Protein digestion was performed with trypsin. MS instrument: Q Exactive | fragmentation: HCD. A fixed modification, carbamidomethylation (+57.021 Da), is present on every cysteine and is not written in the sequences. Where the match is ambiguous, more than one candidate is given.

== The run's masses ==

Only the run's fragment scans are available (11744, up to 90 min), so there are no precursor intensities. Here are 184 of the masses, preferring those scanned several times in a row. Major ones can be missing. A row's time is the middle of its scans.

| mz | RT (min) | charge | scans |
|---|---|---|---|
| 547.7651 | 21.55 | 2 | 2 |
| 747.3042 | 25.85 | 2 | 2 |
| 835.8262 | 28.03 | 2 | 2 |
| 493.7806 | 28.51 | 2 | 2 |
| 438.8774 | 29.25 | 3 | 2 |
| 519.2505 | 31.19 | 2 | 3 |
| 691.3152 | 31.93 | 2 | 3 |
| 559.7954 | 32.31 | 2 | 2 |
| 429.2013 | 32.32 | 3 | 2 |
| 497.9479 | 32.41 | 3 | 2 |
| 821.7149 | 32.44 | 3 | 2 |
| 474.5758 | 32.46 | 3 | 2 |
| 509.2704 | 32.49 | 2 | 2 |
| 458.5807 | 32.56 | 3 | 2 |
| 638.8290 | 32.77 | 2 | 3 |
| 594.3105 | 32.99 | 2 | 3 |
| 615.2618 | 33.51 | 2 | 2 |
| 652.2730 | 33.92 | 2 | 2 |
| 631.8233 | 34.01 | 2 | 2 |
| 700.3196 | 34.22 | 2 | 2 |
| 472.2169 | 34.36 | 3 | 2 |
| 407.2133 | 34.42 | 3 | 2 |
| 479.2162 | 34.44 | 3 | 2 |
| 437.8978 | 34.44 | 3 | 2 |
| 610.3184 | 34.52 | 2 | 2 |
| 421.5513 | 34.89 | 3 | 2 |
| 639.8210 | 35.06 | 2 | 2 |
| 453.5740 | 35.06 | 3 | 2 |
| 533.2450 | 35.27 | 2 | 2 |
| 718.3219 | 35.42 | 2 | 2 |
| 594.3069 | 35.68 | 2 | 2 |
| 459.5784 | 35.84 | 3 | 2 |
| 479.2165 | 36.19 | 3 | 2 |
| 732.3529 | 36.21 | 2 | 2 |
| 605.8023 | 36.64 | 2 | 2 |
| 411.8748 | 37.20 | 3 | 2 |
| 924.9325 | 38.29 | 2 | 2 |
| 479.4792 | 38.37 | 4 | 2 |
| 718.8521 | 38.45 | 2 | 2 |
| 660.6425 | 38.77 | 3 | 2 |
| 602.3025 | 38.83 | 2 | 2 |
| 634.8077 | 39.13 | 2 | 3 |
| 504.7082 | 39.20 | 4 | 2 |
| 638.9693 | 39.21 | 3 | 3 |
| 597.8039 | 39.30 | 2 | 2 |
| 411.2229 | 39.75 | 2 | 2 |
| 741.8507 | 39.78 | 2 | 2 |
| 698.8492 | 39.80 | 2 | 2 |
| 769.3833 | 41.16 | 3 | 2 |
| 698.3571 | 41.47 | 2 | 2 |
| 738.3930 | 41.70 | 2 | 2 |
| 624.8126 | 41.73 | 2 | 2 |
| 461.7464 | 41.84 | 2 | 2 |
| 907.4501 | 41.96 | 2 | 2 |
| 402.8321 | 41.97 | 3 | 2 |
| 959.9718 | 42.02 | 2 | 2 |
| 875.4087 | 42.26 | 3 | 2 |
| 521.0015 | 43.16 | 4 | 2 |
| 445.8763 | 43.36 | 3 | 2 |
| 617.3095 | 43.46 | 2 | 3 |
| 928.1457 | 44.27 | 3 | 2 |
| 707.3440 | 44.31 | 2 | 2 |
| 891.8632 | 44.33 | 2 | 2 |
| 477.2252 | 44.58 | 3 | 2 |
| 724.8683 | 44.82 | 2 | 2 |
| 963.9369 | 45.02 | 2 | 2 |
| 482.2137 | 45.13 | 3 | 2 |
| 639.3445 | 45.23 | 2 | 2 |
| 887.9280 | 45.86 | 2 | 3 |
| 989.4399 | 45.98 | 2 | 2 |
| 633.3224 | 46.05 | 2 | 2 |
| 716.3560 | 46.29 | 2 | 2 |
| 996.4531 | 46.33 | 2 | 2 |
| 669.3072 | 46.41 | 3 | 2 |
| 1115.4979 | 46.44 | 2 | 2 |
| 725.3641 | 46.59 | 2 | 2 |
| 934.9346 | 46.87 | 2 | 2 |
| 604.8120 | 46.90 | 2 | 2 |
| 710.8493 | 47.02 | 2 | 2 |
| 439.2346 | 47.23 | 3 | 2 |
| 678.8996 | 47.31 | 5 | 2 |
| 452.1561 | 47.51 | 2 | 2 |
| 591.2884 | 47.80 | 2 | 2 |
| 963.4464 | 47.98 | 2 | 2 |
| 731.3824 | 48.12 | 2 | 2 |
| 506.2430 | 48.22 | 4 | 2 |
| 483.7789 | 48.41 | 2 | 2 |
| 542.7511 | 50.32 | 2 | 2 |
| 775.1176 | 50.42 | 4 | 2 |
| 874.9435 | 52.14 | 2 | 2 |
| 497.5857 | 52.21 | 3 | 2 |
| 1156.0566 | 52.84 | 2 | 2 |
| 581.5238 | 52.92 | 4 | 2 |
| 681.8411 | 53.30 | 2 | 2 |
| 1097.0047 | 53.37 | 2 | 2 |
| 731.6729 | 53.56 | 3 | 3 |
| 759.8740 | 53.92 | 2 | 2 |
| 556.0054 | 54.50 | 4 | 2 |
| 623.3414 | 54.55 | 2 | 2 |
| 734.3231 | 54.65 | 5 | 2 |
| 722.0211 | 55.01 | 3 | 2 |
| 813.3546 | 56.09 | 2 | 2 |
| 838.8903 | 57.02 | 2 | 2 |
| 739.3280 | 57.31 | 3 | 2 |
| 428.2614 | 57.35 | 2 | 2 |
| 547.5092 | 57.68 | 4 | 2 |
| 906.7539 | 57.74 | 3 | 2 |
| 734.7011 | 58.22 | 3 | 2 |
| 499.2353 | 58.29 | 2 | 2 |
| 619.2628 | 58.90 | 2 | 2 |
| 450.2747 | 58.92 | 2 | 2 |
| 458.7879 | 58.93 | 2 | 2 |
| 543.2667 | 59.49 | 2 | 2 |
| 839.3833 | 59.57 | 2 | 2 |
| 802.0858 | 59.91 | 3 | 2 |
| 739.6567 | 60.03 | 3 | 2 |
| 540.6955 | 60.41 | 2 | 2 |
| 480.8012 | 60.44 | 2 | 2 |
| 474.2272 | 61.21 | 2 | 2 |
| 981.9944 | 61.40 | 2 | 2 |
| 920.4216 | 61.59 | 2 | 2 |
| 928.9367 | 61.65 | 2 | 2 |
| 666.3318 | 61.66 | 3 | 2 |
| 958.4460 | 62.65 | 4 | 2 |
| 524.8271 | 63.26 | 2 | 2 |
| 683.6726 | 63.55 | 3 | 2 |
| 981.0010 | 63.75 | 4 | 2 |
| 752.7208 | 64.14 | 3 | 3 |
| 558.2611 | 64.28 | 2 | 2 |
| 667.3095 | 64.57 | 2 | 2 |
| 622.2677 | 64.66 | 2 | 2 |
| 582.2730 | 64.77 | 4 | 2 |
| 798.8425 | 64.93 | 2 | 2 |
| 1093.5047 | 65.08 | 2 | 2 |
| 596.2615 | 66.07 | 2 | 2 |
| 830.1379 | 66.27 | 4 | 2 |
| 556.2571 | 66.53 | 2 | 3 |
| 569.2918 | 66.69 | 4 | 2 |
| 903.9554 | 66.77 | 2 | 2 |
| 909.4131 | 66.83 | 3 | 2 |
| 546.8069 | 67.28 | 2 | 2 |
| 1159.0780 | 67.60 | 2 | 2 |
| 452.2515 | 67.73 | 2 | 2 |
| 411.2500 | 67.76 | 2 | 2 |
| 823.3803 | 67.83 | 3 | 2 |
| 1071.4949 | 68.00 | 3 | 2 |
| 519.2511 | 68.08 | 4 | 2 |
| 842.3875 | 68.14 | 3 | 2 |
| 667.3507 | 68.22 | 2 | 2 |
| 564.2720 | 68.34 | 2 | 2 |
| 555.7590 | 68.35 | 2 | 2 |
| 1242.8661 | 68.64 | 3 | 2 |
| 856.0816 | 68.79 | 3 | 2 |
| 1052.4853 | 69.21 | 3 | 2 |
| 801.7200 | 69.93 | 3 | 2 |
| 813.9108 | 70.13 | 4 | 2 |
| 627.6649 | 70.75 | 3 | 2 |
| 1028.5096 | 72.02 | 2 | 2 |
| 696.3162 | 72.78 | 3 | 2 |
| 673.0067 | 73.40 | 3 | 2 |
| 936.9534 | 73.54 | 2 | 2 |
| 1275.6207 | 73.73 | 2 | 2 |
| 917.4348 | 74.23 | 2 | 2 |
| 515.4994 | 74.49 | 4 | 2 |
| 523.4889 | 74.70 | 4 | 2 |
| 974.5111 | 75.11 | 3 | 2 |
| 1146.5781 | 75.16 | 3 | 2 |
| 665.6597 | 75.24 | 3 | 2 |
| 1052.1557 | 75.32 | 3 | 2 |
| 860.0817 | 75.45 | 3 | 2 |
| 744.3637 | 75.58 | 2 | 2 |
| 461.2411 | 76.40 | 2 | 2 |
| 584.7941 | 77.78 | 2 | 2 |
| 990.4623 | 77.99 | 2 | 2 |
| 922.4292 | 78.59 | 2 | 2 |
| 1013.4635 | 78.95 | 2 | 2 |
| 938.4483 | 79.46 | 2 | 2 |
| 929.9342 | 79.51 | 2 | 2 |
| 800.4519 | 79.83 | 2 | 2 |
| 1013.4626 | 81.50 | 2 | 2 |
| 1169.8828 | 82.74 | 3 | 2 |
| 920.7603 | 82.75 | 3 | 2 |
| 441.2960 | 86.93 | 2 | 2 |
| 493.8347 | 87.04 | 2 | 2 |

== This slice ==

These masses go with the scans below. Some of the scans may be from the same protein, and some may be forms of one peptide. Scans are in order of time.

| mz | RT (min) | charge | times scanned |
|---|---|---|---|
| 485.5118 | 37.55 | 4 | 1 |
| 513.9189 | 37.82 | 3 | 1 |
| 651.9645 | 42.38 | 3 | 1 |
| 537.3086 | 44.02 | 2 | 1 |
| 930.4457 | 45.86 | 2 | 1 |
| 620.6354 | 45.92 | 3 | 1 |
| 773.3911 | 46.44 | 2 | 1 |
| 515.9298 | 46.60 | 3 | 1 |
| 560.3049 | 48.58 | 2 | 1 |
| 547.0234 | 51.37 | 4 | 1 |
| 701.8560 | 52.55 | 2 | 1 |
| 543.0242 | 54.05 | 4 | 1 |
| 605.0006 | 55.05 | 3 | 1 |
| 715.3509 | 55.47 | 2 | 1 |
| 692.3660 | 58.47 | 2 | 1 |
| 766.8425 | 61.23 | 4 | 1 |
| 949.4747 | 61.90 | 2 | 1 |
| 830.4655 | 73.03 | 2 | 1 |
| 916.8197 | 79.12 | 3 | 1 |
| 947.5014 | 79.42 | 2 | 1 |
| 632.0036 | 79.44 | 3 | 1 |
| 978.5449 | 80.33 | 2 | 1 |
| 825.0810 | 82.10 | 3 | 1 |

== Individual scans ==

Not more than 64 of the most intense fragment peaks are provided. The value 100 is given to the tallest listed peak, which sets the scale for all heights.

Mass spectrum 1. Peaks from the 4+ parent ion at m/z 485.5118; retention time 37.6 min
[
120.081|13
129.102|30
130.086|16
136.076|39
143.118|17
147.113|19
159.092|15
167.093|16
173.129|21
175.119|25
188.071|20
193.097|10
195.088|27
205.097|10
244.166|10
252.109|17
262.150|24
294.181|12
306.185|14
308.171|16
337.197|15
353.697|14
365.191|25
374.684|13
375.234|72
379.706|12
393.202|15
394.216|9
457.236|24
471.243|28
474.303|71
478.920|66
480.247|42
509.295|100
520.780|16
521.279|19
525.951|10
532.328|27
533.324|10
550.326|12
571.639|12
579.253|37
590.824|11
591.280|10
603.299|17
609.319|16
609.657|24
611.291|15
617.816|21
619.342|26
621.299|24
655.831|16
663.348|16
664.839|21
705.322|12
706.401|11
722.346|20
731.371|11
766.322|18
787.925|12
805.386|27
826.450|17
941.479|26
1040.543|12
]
ID: LGGHLVQGHVDGTGHVISR, 0.99
Fragment assignments:
- y1, 175.12
- y2, 262.15
- y3, 375.23
- y4, 474.30
- y5 2+, 306.19
- y8, 826.45
- y9, 941.48
- y9 2+, 471.24
- y10, 1040.54
- y10 2+, 520.78
- y11 3+, 393.20
- y12 2+, 617.82
- y14 2+, 731.37
- y15 2+, 787.93
- y18 3+, 609.32
- b4, 365.19
- b14 2+, 664.84
- b14-H2O 2+, 655.83
- a2, 143.12
- a4, 337.20
- int GGH, 252.11
- int GHL, 308.17
- y10 2+ iso1, 521.28
- y18 3+ iso1, 609.66

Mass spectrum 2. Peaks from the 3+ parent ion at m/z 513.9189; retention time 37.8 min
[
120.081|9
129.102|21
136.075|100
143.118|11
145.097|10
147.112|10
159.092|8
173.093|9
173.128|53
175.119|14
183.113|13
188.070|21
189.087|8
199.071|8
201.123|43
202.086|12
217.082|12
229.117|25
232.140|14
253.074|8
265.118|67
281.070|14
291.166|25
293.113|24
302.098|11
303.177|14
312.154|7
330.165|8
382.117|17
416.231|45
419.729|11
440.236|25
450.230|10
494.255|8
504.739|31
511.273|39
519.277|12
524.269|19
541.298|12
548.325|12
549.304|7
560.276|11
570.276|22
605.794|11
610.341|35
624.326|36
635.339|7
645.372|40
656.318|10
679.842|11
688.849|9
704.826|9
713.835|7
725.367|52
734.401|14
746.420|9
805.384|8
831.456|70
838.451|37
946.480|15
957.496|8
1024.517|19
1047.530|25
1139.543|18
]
ID: IDTADGELDVAHAGR, 0.99
Fragment assignments:
- y1, 175.12
- y2, 232.14
- y3, 303.18
- y4, 440.24
- y5, 511.27
- y6, 610.34
- y7, 725.37
- y8, 838.45
- y8 2+, 419.73
- y10, 1024.52
- y11, 1139.54
- y11 2+, 570.28
- y12 2+, 605.79
- y13 2+, 656.32
- y14 2+, 713.84
- b2, 229.12
- b3, 330.17
- y14-H2O 2+, 704.83
- b3-H2O, 312.15
- a2, 201.12
- int DGE, 302.10

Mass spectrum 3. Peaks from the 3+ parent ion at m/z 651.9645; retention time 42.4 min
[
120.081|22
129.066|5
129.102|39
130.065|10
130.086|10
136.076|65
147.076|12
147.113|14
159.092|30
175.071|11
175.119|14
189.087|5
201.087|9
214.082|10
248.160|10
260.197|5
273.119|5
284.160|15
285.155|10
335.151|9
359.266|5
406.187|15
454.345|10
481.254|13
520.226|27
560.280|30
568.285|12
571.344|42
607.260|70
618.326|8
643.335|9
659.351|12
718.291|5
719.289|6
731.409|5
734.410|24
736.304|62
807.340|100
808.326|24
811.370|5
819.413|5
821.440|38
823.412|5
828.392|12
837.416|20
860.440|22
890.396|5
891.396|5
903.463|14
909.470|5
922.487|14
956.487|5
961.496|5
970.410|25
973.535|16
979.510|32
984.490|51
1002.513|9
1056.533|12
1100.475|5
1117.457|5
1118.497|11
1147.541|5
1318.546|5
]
ID: GVQLTHSNFYAESNACR, 0.99
Fragment assignments:
- y1, 175.12
- y2, 335.15
- y3, 406.19
- y4, 520.23
- y5, 607.26
- y6, 736.30
- y7, 807.34
- y8, 970.41
- y11, 1318.55
- b3, 285.16
- b8, 837.42
- b9, 984.49
- b10, 1147.54
- b16 2+, 890.40
- y6-H2O, 718.29
- b8-H2O, 819.41
- a2, 129.10
- a9, 956.49
- int AE, 201.09
- int SNA, 273.12
- Imm-F, 120.08
- Imm-Y, 136.08

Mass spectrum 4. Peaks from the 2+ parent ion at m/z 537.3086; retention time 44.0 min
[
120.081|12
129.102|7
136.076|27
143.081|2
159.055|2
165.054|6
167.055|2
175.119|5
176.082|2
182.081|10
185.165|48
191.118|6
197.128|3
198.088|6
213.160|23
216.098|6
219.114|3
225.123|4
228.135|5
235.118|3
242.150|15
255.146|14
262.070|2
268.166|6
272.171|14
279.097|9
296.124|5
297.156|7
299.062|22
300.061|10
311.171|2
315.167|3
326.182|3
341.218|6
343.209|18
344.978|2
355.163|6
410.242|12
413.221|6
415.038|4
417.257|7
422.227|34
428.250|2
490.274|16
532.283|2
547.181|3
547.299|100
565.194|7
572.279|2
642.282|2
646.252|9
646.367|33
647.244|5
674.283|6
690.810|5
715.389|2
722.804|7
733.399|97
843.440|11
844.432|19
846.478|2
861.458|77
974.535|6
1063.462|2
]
ID: VLQSVGFAPR, 0.99
Fragment assignments:
- y1, 175.12
- y2, 272.17
- y3, 343.21
- y4, 490.27
- y5, 547.30
- y6, 646.37
- y7, 733.40
- y8, 861.46
- y9, 974.54
- b2, 213.16
- b3, 341.22
- b4, 428.25
- y2-NH3, 255.15
- y3-NH3, 326.18
- y7-H2O, 715.39
- y8-H2O, 843.44
- y8-NH3, 844.43
- y8-H2O 2+, 422.23
- b4-H2O, 410.24
- a2, 185.17
- int FA-CO, 191.12
- int QS-H2O, 198.09
- int QS, 216.10
- int FA, 219.11
- int LQ, 242.15
- int QSV-H2O, 297.16
- int QSV, 315.17
- Imm-F, 120.08

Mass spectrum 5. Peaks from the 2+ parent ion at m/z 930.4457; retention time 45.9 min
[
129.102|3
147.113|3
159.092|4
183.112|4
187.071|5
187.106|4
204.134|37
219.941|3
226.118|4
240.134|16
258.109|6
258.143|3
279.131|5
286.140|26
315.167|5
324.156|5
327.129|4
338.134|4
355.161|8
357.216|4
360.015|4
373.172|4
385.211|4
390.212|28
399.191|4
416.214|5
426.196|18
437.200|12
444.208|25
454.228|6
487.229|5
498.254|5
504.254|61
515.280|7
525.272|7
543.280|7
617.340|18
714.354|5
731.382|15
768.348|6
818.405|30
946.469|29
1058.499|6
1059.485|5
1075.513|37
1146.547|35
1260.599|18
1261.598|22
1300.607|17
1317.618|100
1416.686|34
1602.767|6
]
ID: ASVGEVGNAEQSNINWGK, 0.99
Fragment assignments:
- y1, 147.11
- y2, 204.13
- y3, 390.21
- y4, 504.25
- y5, 617.34
- y6, 731.38
- y7, 818.41
- y8, 946.47
- y9, 1075.51
- y10, 1146.55
- y11, 1260.60
- y12, 1317.62
- y13, 1416.69
- y15, 1602.77
- b3, 258.14
- b4, 315.17
- b5, 444.21
- b6, 543.28
- b8, 714.35
- y1-H2O, 129.10
- y2-NH3, 187.11
- y4-NH3, 487.23
- y9-NH3, 1058.50
- y12-NH3, 1300.61
- b3-H2O, 240.13
- b5-H2O, 426.20
- b6-H2O, 525.27
- b9-NH3, 768.35
- a5, 416.21
- a6, 515.28
- int GE, 187.07
- int EQ, 258.11
- int VGE, 286.14
- int SVGE, 373.17
- Imm-W, 159.09
- y11 iso1, 1261.60

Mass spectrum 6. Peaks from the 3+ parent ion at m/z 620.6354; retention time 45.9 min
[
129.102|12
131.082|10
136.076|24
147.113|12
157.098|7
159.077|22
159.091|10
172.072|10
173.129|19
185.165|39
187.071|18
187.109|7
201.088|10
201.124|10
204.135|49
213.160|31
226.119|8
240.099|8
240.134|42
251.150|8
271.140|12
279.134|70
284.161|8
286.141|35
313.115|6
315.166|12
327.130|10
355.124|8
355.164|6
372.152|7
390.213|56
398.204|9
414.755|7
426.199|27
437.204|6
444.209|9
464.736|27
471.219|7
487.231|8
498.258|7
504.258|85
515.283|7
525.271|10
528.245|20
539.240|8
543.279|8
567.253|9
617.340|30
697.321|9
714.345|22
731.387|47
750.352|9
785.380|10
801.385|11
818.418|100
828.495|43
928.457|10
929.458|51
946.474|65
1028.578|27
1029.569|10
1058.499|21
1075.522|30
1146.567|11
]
Same neutral mass as scan 5, in a different charge state and at about the same time. Recurring here: scan 5's y3, y4, y5, y6, y7, y8, y9 and y10.
ID: ASVGEVGNAEQSNINWGK, 0.99
Fragment assignments:
- y1, 147.11
- y2, 204.14
- y3, 390.21
- y4, 504.26
- y5, 617.34
- y6, 731.39
- y7, 818.42
- y8, 946.47
- y9, 1075.52
- y10, 1146.57
- b2, 159.08
- b4, 315.17
- b5, 444.21
- b6, 543.28
- b8, 714.35
- b9, 785.38
- y1-H2O, 129.10
- y2-NH3, 187.11
- y4-NH3, 487.23
- y7-NH3, 801.39
- y8-H2O, 928.46
- y8-NH3, 929.46
- y8-H2O 2+, 464.74
- y9-NH3, 1058.50
- b3-H2O, 240.13
- b5-H2O, 426.20
- b6-H2O, 525.27
- b8-NH3, 697.32
- a2, 131.08
- a6, 515.28
- int VG, 157.10
- int GN, 172.07
- int GE, 187.07
- int AE, 201.09
- int VGN, 271.14
- int VGE, 286.14
- int GNAE, 372.15
- Imm-W, 159.09

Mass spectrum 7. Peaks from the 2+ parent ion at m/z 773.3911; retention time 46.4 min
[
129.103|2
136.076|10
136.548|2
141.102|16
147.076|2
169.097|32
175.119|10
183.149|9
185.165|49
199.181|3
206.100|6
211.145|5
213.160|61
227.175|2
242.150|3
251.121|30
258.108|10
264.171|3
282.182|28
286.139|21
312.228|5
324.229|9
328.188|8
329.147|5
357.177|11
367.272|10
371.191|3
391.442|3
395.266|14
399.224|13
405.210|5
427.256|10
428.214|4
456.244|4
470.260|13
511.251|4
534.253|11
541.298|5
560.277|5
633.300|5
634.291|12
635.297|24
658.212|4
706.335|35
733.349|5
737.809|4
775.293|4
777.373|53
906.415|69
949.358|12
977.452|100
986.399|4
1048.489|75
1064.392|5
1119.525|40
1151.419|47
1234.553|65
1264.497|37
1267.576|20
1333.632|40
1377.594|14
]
ID: VLVDAAAEAATETER, 0.99
Fragment assignments:
- y1, 175.12
- y3, 405.21
- y4, 534.25
- y5, 635.30
- y6, 706.34
- y7, 777.37
- y8, 906.42
- y9, 977.45
- y10, 1048.49
- y11, 1119.53
- y12, 1234.55
- y13, 1333.63
- b2, 213.16
- b3, 312.23
- b4, 427.26
- a2, 185.17
- int DAA, 258.11
- int VDA, 286.14
- int LVD, 328.19
- int DAAA, 329.15
- int VDAA, 357.18
- int LVDA, 399.22

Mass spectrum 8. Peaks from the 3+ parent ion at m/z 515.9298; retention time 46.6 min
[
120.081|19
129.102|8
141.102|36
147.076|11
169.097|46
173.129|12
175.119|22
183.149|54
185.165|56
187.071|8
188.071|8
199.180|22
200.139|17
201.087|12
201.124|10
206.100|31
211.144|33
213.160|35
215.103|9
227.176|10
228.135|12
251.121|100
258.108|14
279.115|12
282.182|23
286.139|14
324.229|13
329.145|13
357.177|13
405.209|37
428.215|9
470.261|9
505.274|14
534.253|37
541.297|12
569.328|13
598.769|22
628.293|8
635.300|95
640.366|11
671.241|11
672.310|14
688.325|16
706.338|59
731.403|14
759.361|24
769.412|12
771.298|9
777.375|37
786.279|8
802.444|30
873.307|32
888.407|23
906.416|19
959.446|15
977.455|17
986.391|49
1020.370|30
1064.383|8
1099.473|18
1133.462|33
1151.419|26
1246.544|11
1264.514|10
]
The same neutral mass as scan 7, at another charge and at about the same time. Recurring here: scan 7's y1, y3, y4, y5, y6, y7, y8 and y9.
ID: VLVDAAAEAATETER, 0.99
Fragment assignments:
- y1, 175.12
- y3, 405.21
- y4, 534.25
- y5, 635.30
- y6, 706.34
- y7, 777.38
- y8, 906.42
- y9, 977.46
- b2, 213.16
- b6, 569.33
- b7, 640.37
- b8, 769.41
- y6-H2O, 688.33
- y7-H2O, 759.36
- y8-H2O, 888.41
- y9-H2O, 959.45
- a2, 185.17
- int DAA, 258.11
- int VDA, 286.14
- int DAAA, 329.15
- int VDAA, 357.18

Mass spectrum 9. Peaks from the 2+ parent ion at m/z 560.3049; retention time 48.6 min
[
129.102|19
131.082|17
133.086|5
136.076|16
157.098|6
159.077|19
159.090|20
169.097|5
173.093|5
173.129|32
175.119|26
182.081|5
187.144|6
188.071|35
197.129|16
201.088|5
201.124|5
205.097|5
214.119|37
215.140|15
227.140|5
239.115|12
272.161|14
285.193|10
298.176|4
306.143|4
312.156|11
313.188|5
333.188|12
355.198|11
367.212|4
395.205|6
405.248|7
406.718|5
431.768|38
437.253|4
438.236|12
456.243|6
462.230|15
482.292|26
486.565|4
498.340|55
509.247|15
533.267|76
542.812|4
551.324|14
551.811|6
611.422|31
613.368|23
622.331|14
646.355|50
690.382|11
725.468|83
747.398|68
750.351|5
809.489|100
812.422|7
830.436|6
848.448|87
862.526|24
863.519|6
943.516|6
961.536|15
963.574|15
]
ID: SALTTLAEASR, 0.99
Fragment assignments:
- y1, 175.12
- y3, 333.19
- y4, 462.23
- y5, 533.27
- y6, 646.36
- y7, 747.40
- y8, 848.45
- y9, 961.54
- b2, 159.08
- b3, 272.16
- y8-H2O, 830.44
- y9-H2O, 943.52
- b4-H2O, 355.20
- b5-H2O, 456.24
- a2, 131.08
Another precursor seems to contribute: GVTHNIPLLR (2+, m/z 560.34): b2 157.10, b4 395.21, y4 498.34, b5 509.25, y5 611.42, b6 622.33, y6 725.47, y7 862.53, y8 963.57

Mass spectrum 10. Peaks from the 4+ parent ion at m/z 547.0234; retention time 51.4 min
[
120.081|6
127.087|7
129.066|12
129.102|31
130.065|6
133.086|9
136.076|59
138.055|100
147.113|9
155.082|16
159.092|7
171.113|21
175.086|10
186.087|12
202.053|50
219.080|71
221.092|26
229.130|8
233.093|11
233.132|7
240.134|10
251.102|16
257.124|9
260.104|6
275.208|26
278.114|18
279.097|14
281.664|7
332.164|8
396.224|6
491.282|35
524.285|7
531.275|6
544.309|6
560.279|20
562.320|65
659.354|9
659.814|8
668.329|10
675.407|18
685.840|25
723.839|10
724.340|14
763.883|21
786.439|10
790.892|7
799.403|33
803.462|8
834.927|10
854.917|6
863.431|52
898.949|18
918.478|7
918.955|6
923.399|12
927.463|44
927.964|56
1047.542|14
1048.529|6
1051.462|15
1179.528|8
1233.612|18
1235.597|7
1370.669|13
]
ID: AM[Oxidation]IGAGAAGVHWEDQLASEKK, 0.99
Fragment assignments:
- y1, 147.11
- y2, 275.21
- y4, 491.28
- y5, 562.32
- y5 2+, 281.66
- y6, 675.41
- y7, 803.46
- y9, 1047.54
- y10, 1233.61
- y11, 1370.67
- y11 2+, 685.84
- y13 2+, 763.88
- y14 2+, 799.40
- y15 2+, 834.93
- y16 2+, 863.43
- y17 2+, 898.95
- y18 2+, 927.46
- b2, 219.08
- b3, 332.16
- y1-H2O, 129.10
- y5-H2O, 544.31
- y7-NH3, 786.44
- y14-NH3 2+, 790.89
- y16-NH3 2+, 854.92
- y18-NH3 2+, 918.96
- b2-CH4SO, 155.08
- b5-CH4SO, 396.22
- b7-CH4SO, 524.29
- int GA, 129.07
- int IG, 171.11
- int GAG, 186.09
- int GAGA, 257.12
- Imm-W, 159.09
- y18 2+ iso1, 927.96

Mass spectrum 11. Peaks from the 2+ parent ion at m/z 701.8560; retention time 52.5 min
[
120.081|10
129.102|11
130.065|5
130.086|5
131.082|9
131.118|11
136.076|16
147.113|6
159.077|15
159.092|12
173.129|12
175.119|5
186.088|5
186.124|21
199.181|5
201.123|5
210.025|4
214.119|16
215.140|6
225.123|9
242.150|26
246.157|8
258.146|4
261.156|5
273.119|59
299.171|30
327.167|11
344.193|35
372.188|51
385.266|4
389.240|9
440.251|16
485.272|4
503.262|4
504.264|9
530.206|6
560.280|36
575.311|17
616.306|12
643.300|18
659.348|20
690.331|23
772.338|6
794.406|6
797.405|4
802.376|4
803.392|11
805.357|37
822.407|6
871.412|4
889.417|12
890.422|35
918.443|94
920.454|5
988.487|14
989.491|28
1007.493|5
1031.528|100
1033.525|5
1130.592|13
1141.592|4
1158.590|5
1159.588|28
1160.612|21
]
ID: SANVILDDADLEK, 0.99
Fragment assignments:
- y1, 147.11
- y3, 389.24
- y4, 504.26
- y6, 690.33
- y7, 805.36
- y8, 918.44
- y9, 1031.53
- y10, 1130.59
- b2, 159.08
- b3, 273.12
- b4, 372.19
- b5, 485.27
- y1-H2O, 129.10
- y1-NH3, 130.09
- y2-H2O, 258.15
- a2, 131.08
- a4, 344.19
- int AN, 186.09
- int NV-CO, 186.12
- int NV, 214.12

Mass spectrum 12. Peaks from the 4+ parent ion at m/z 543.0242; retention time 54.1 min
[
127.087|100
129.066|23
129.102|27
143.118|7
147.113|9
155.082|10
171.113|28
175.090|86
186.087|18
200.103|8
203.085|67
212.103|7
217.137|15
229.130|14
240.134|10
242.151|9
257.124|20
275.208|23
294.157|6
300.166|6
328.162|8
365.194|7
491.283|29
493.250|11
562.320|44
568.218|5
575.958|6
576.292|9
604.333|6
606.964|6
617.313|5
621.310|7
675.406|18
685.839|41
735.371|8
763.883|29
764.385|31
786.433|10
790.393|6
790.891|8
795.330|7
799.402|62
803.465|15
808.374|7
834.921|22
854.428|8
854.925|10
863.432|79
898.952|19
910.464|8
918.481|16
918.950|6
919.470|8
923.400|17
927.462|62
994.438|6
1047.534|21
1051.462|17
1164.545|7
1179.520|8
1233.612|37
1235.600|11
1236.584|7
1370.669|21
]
Compared with scan 10, this peptide measures about 16.00 Da lighter. The peaks in common include scan 10's y10, y11, y11 2+, y13 2+, y15 2+, y16 2+, y17 2+ and y18 2+. Shifted by that mass: that scan's b2 to 203.09.
ID: AMIGAGAAGVHWEDQLASEKK, 0.99
Fragment assignments:
- y1, 147.11
- y2, 275.21
- y4, 491.28
- y5, 562.32
- y6, 675.41
- y7, 803.47
- y8, 918.48
- y9, 1047.53
- y10, 1233.61
- y10 2+, 617.31
- y11, 1370.67
- y11 2+, 685.84
- y12 2+, 735.37
- y13 2+, 763.88
- y15 2+, 834.92
- y16 2+, 863.43
- y16 3+, 575.96
- y17 2+, 898.95
- y18 2+, 927.46
- b2, 203.09
- y1-H2O, 129.10
- y7-NH3, 786.43
- y14-H2O 2+, 790.39
- y14-NH3 2+, 790.89
- y16-H2O 2+, 854.43
- y16-NH3 2+, 854.93
- y18-NH3 2+, 918.95
- a2, 175.09
- int GA, 129.07
- int IG-CO, 143.12
- int IG, 171.11
- int GAG, 186.09
- int AGA, 200.10
- int QL, 242.15
- int GAGA, 257.12
- int GVH, 294.16
- int AGVH, 365.19
- int HWED, 568.22
- y16 3+ iso1, 576.29
- y13 2+ iso1, 764.39

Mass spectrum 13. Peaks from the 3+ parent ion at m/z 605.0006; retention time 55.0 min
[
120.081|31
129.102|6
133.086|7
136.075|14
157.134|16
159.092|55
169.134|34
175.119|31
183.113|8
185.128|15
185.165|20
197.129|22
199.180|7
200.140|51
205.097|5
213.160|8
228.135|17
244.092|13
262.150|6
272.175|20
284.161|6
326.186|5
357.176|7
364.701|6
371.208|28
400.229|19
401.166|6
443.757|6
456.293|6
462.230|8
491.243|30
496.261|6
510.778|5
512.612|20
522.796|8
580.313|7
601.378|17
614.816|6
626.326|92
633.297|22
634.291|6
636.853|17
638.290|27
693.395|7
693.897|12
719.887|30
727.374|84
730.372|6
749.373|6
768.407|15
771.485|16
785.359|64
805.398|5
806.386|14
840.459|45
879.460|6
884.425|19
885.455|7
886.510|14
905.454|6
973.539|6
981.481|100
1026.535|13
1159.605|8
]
ID: LANELLDASN[Deamidated]GLGAAVKR, 0.99
Fragment assignments:
- y1, 175.12
- y6, 601.38
- y8, 771.49
- y9, 886.51
- y9 2+, 443.76
- y10, 973.54
- y11 2+, 522.80
- y12, 1159.61
- y12 2+, 580.31
- y13 2+, 636.85
- y14 2+, 693.40
- b2, 185.13
- b8, 840.46
- y4-NH3, 456.29
- a2, 157.13

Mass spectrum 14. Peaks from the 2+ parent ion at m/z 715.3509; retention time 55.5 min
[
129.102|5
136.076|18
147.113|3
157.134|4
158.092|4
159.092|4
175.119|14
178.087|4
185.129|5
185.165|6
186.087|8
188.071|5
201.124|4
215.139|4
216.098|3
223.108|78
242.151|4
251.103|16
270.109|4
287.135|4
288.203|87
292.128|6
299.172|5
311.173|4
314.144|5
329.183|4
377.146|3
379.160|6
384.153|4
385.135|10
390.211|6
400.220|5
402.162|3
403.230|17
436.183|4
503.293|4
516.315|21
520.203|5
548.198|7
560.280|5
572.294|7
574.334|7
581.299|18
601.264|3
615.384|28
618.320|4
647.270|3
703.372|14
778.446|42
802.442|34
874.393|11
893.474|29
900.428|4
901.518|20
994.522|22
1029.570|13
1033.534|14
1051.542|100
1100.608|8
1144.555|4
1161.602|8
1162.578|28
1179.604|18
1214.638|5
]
ID: SYQGTDYVIDLR, 0.99
Fragment assignments:
- y1, 175.12
- y2, 288.20
- y3, 403.23
- y4, 516.32
- y5, 615.38
- y6, 778.45
- y7, 893.47
- y8, 994.52
- y9, 1051.54
- y10, 1179.60
- b2, 251.10
- b3, 379.16
- b4, 436.18
- y1-NH3, 158.09
- y9-H2O, 1033.53
- y10-NH3, 1162.58
- y10-H2O 2+, 581.30
- b5-NH3, 520.20
- a2, 223.11
- int QG, 186.09
- int QGT, 287.14
- int YQ, 292.13
- int QGTD, 402.16
- Imm-Y, 136.08

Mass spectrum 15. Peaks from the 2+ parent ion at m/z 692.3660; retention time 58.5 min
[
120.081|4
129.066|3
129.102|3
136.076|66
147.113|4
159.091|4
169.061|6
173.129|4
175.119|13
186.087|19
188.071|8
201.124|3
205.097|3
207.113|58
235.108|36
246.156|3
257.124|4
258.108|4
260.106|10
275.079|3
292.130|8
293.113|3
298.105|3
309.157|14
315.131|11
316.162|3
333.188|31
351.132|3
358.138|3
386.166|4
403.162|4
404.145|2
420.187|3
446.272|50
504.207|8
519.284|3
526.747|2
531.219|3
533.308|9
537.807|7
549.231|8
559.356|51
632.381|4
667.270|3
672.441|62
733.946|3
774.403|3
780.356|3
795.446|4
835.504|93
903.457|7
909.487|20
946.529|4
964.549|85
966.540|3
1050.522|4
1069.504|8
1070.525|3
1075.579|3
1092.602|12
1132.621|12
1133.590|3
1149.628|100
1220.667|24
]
ID: YAGQEYLILSAR, 0.99
Fragment assignments:
- y1, 175.12
- y2, 246.16
- y3, 333.19
- y4, 446.27
- y5, 559.36
- y6, 672.44
- y7, 835.50
- y8, 964.55
- y9, 1092.60
- y10, 1149.63
- y11, 1220.67
- b2, 235.11
- b3, 292.13
- b4, 420.19
- b5, 549.23
- y3-NH3, 316.16
- y8-H2O, 946.53
- y9-NH3, 1075.58
- y9-H2O 2+, 537.81
- b4-NH3, 403.16
- b5-H2O, 531.22
- a2, 207.11
- int AG, 129.07
- int LS-CO, 173.13
- int GQ, 186.09
- int LS, 201.12
- int AGQ, 257.12
- int QE, 258.11
- int EY, 293.11
- int GQE, 315.13
- int AGQE, 386.17
- int EYLI, 519.28
- Imm-Y, 136.08

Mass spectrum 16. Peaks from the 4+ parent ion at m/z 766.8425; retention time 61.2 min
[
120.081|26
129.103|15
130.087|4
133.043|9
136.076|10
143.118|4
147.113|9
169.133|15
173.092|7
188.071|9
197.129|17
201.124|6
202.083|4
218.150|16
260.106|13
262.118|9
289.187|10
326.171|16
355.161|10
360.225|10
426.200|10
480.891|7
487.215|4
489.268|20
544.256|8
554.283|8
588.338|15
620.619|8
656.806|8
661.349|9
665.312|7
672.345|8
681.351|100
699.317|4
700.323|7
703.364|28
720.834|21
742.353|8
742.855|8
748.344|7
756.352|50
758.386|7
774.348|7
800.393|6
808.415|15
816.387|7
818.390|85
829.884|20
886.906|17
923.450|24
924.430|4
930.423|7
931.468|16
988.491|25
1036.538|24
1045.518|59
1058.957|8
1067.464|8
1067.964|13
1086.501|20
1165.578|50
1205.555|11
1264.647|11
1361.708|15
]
ID: VCKGEFDHLPEQAFNSCGGLDDVEAAAK, 0.90
Fragment assignments:
- y1, 147.11
- y2, 218.15
- y3, 289.19
- y4, 360.23
- y5, 489.27
- y6, 588.34
- y7, 703.36
- y8, 818.39
- y9, 931.47
- y10, 988.49
- y11, 1045.52
- y12, 1205.56
- b2, 260.11
- b8 2+, 487.22
- b9, 1086.50
- b11 2+, 656.81
- b12 2+, 720.83
- b12 3+, 480.89
- b13 2+, 756.35
- b14 2+, 829.88
- b15 2+, 886.91
- b16 2+, 930.42
- b16 3+, 620.62
- b19 2+, 1067.46
- y1-H2O, 129.10
- y1-NH3, 130.09
- y2-NH3, 201.12
- b19-NH3 2+, 1058.96
- int NS, 202.08
- int FN, 262.12
- int PEQ, 355.16
- int PEQA, 426.20
- Imm-F, 120.08
- Imm-C(cam), 133.04
- b19 2+ iso1, 1067.96

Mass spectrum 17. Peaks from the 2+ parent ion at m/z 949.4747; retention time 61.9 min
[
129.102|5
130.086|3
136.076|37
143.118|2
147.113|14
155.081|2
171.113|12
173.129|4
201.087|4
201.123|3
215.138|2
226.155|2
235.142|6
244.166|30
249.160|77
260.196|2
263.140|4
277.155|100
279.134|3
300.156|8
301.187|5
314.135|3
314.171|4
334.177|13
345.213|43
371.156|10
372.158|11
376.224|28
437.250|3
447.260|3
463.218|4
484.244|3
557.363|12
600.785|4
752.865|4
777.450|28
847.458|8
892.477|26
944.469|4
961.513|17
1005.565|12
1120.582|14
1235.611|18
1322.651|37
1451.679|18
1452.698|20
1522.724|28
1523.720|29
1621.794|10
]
ID: IYVAESDDIDGYLVTPK, 0.99
Fragment assignments:
- y1, 147.11
- y2, 244.17
- y3, 345.21
- y5, 557.36
- y7, 777.45
- y8, 892.48
- y9, 1005.57
- y10, 1120.58
- y11, 1235.61
- y12, 1322.65
- y13, 1451.68
- y14, 1522.72
- y15, 1621.79
- b2, 277.16
- b3, 376.22
- b4, 447.26
- y1-H2O, 129.10
- y1-NH3, 130.09
- y2-H2O, 226.16
- y14-H2O 2+, 752.87
- a2, 249.16
- int VA-CO, 143.12
- int VA, 171.11
- int VT-CO, 173.13
- int AE, 201.09
- int VT, 201.12
- int YV-CO, 235.14
- int YV, 263.14
- int VAE, 300.16
- int YVA, 334.18
- int YVAE, 463.22
- Imm-Y, 136.08
- y14 iso1, 1523.72

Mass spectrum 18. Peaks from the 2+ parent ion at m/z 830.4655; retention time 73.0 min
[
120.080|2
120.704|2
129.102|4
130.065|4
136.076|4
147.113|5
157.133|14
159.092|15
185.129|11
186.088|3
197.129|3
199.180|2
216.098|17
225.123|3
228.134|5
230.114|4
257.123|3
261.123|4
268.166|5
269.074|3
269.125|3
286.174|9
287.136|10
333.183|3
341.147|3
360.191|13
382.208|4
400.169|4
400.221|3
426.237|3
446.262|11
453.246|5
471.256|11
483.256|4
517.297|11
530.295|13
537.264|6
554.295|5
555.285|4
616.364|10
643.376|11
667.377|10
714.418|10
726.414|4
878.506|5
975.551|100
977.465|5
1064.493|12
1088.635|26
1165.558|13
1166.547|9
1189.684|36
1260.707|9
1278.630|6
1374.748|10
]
ID: ALTNATLPYVVALADK, 0.99
Fragment assignments:
- y1, 147.11
- y4, 446.26
- y5, 517.30
- y6, 616.36
- y8, 878.51
- y9, 975.55
- y10, 1088.64
- y11, 1189.68
- y12, 1260.71
- y13, 1374.75
- b2, 185.13
- b3, 286.17
- b4, 400.22
- b5, 471.26
- y1-H2O, 129.10
- b3-H2O, 268.17
- b4-H2O, 382.21
- b5-H2O, 453.25
- b6-H2O, 554.30
- b7-H2O, 667.38
- a2, 157.13
- int NA, 186.09
- int TN, 216.10
- int PY, 261.12
- int TNA-H2O, 269.13
- int TNA, 287.14
- int PYV, 360.19
- int PYVVA, 530.30
- int PYVVAL, 643.38
- Imm-Y, 136.08

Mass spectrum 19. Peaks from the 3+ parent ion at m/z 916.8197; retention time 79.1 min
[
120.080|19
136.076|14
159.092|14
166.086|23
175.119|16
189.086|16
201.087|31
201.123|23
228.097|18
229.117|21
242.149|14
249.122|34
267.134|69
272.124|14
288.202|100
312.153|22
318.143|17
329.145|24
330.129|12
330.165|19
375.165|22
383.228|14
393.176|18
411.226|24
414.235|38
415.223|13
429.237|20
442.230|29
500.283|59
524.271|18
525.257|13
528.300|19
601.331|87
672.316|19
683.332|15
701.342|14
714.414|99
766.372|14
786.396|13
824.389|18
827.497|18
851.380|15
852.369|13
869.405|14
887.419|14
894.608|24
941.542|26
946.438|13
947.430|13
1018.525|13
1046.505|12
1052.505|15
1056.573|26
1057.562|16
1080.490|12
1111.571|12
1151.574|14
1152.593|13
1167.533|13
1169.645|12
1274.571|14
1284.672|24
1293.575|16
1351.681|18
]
ID: LDTVVISTQHAADIDLDNLLTPDLR, 0.99
Fragment assignments:
- y1, 175.12
- y2, 288.20
- y4, 500.28
- y5, 601.33
- y6, 714.41
- y7, 827.50
- y8, 941.54
- y9, 1056.57
- y10, 1169.65
- y11, 1284.67
- b2, 229.12
- b3, 330.17
- b4, 429.24
- b5, 528.30
- b13, 1351.68
- b3-H2O, 312.15
- b4-H2O, 411.23
- a2, 201.12
- int ST, 189.09

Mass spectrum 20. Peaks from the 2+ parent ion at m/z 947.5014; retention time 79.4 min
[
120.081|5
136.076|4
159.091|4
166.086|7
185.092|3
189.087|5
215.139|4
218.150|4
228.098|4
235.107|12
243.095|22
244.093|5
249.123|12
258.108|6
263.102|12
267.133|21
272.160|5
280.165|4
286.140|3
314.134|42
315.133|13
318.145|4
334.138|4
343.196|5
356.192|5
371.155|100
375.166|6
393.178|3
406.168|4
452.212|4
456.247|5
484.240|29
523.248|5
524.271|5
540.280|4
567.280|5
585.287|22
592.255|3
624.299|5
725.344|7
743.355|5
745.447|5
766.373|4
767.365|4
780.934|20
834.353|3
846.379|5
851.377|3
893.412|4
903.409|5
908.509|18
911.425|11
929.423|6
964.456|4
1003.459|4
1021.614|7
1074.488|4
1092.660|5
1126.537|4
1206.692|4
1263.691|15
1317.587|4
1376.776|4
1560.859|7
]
ID: DFAPSLGNAIYSVELVAK, 0.90
Fragment assignments:
- y2, 218.15
- y7, 745.45
- y8, 908.51
- y12, 1263.69
- y13, 1376.78
- y15, 1560.86
- y15 2+, 780.93
- b2, 263.10
- b3, 334.14
- a2, 235.11
- Imm-F, 120.08
- Imm-Y, 136.08

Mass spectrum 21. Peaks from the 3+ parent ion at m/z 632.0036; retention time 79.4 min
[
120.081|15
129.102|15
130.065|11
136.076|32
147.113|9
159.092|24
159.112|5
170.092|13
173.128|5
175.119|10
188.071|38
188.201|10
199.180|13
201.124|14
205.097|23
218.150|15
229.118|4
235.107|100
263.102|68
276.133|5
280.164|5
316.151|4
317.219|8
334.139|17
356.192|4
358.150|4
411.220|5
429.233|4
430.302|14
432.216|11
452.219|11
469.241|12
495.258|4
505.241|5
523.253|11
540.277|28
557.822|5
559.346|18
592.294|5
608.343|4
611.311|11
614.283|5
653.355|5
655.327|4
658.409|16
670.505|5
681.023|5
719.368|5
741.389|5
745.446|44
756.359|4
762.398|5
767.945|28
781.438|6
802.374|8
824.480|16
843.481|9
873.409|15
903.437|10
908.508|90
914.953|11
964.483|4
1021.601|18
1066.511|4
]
Same neutral mass as scan 20, at another charge and at about the same time. The peaks in common include scan 20's b2, b3, y2, y7 and y8.
ID: DFAPSLGNAIYSVELVAK, 0.99
Fragment assignments:
- y1, 147.11
- y2, 218.15
- y3, 317.22
- y3 2+, 159.11
- y4, 430.30
- y5, 559.35
- y6, 658.41
- y7, 745.45
- y8, 908.51
- y9, 1021.60
- b2, 263.10
- b3, 334.14
- b8, 802.37
- b9, 873.41
- y1-H2O, 129.10
- y2-NH3, 201.12
- a2, 235.11
- int VE, 229.12
- int SVE, 316.15
- int LGNA, 356.19
- int SVEL, 429.23
- int PSLGN, 469.24
- int PSLGNA, 540.28
- Imm-F, 120.08
- Imm-Y, 136.08

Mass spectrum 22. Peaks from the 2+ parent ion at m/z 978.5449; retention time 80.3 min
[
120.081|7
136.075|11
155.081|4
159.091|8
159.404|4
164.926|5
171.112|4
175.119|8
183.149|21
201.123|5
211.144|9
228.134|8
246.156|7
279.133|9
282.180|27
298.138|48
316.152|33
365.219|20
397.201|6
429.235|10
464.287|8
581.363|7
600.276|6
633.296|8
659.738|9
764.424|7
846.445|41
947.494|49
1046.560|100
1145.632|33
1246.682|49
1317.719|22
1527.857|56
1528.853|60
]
ID: DSILPLATVVTPNLFEAR, 0.99
Fragment assignments:
- y1, 175.12
- y2, 246.16
- y7, 846.45
- y8, 947.49
- y9, 1046.56
- y10, 1145.63
- y11, 1246.68
- y12, 1317.72
- y14, 1527.86
- y14 2+, 764.42
- b3, 316.15
- b4, 429.24
- b3-H2O, 298.14
- int LP-CO, 183.15
- int SI, 201.12
- int LP, 211.14
- int NL, 228.13
- int PLA, 282.18
- int PLATVV, 581.36
- Imm-F, 120.08
- y14 iso1, 1528.85

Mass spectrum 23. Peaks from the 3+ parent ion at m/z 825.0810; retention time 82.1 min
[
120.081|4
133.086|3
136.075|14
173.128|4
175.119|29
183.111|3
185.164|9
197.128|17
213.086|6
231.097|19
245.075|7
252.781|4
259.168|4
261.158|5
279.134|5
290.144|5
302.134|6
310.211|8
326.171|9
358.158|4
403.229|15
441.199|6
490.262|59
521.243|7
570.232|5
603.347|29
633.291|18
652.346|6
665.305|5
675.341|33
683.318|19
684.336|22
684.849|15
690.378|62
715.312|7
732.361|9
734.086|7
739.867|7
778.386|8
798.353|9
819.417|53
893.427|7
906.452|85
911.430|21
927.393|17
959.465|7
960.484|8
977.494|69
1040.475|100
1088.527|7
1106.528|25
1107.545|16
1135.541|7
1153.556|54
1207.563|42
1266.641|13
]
ID: IPDIDELDELLTEASESISLDR, 0.99
Fragment assignments:
- y1, 175.12
- y2, 290.14
- y3, 403.23
- y4, 490.26
- y5, 603.35
- y6, 690.38
- y7, 819.42
- y8, 906.45
- y9, 977.49
- y10, 1106.53
- y11, 1207.56
- y17 2+, 960.48
- b3, 326.17
- b6, 683.32
- b8, 911.43
- b9, 1040.48
- b10, 1153.56
- b11, 1266.64
- y9-H2O, 959.47
- y10-H2O, 1088.53
- b6-H2O, 665.31
- b7-H2O, 778.39
- b8-H2O, 893.43
- b10-H2O, 1135.54
- int PD, 213.09
- int TE, 231.10
- int DE, 245.08
- int TEA, 302.13
- int IDE, 358.16
- int PDID, 441.20

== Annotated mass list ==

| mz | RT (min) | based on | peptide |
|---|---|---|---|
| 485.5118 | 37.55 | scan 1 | LGGHLVQGHVDGTGHVISR |
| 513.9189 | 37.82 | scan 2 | IDTADGELDVAHAGR |
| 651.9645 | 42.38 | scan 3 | GVQLTHSNFYAESNACR |
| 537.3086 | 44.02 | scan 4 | VLQSVGFAPR |
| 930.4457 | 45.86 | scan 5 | ASVGEVGNAEQSNINWGK |
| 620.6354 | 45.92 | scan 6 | ASVGEVGNAEQSNINWGK |
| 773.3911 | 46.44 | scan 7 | VLVDAAAEAATETER |
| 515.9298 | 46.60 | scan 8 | VLVDAAAEAATETER |
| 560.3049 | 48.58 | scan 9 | SALTTLAEASR |
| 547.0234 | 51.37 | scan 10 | AM[Oxidation]IGAGAAGVHWEDQLASEKK |
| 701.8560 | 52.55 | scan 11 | SANVILDDADLEK |
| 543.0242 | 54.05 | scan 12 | AMIGAGAAGVHWEDQLASEKK |
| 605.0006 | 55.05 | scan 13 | LANELLDASN[Deamidated]GLGAAVKR |
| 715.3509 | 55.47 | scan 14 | SYQGTDYVIDLR |
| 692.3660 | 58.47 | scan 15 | YAGQEYLILSAR |
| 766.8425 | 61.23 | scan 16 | VCKGEFDHLPEQAFNSCGGLDDVEAAAK |
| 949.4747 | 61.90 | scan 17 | IYVAESDDIDGYLVTPK |
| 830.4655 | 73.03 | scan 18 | ALTNATLPYVVALADK |
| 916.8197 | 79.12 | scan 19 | LDTVVISTQHAADIDLDNLLTPDLR |
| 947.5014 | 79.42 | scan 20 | DFAPSLGNAIYSVELVAK |
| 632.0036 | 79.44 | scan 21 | DFAPSLGNAIYSVELVAK |
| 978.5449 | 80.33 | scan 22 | DSILPLATVVTPNLFEAR |
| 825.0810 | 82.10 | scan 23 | IPDIDELDELLTEASESISLDR |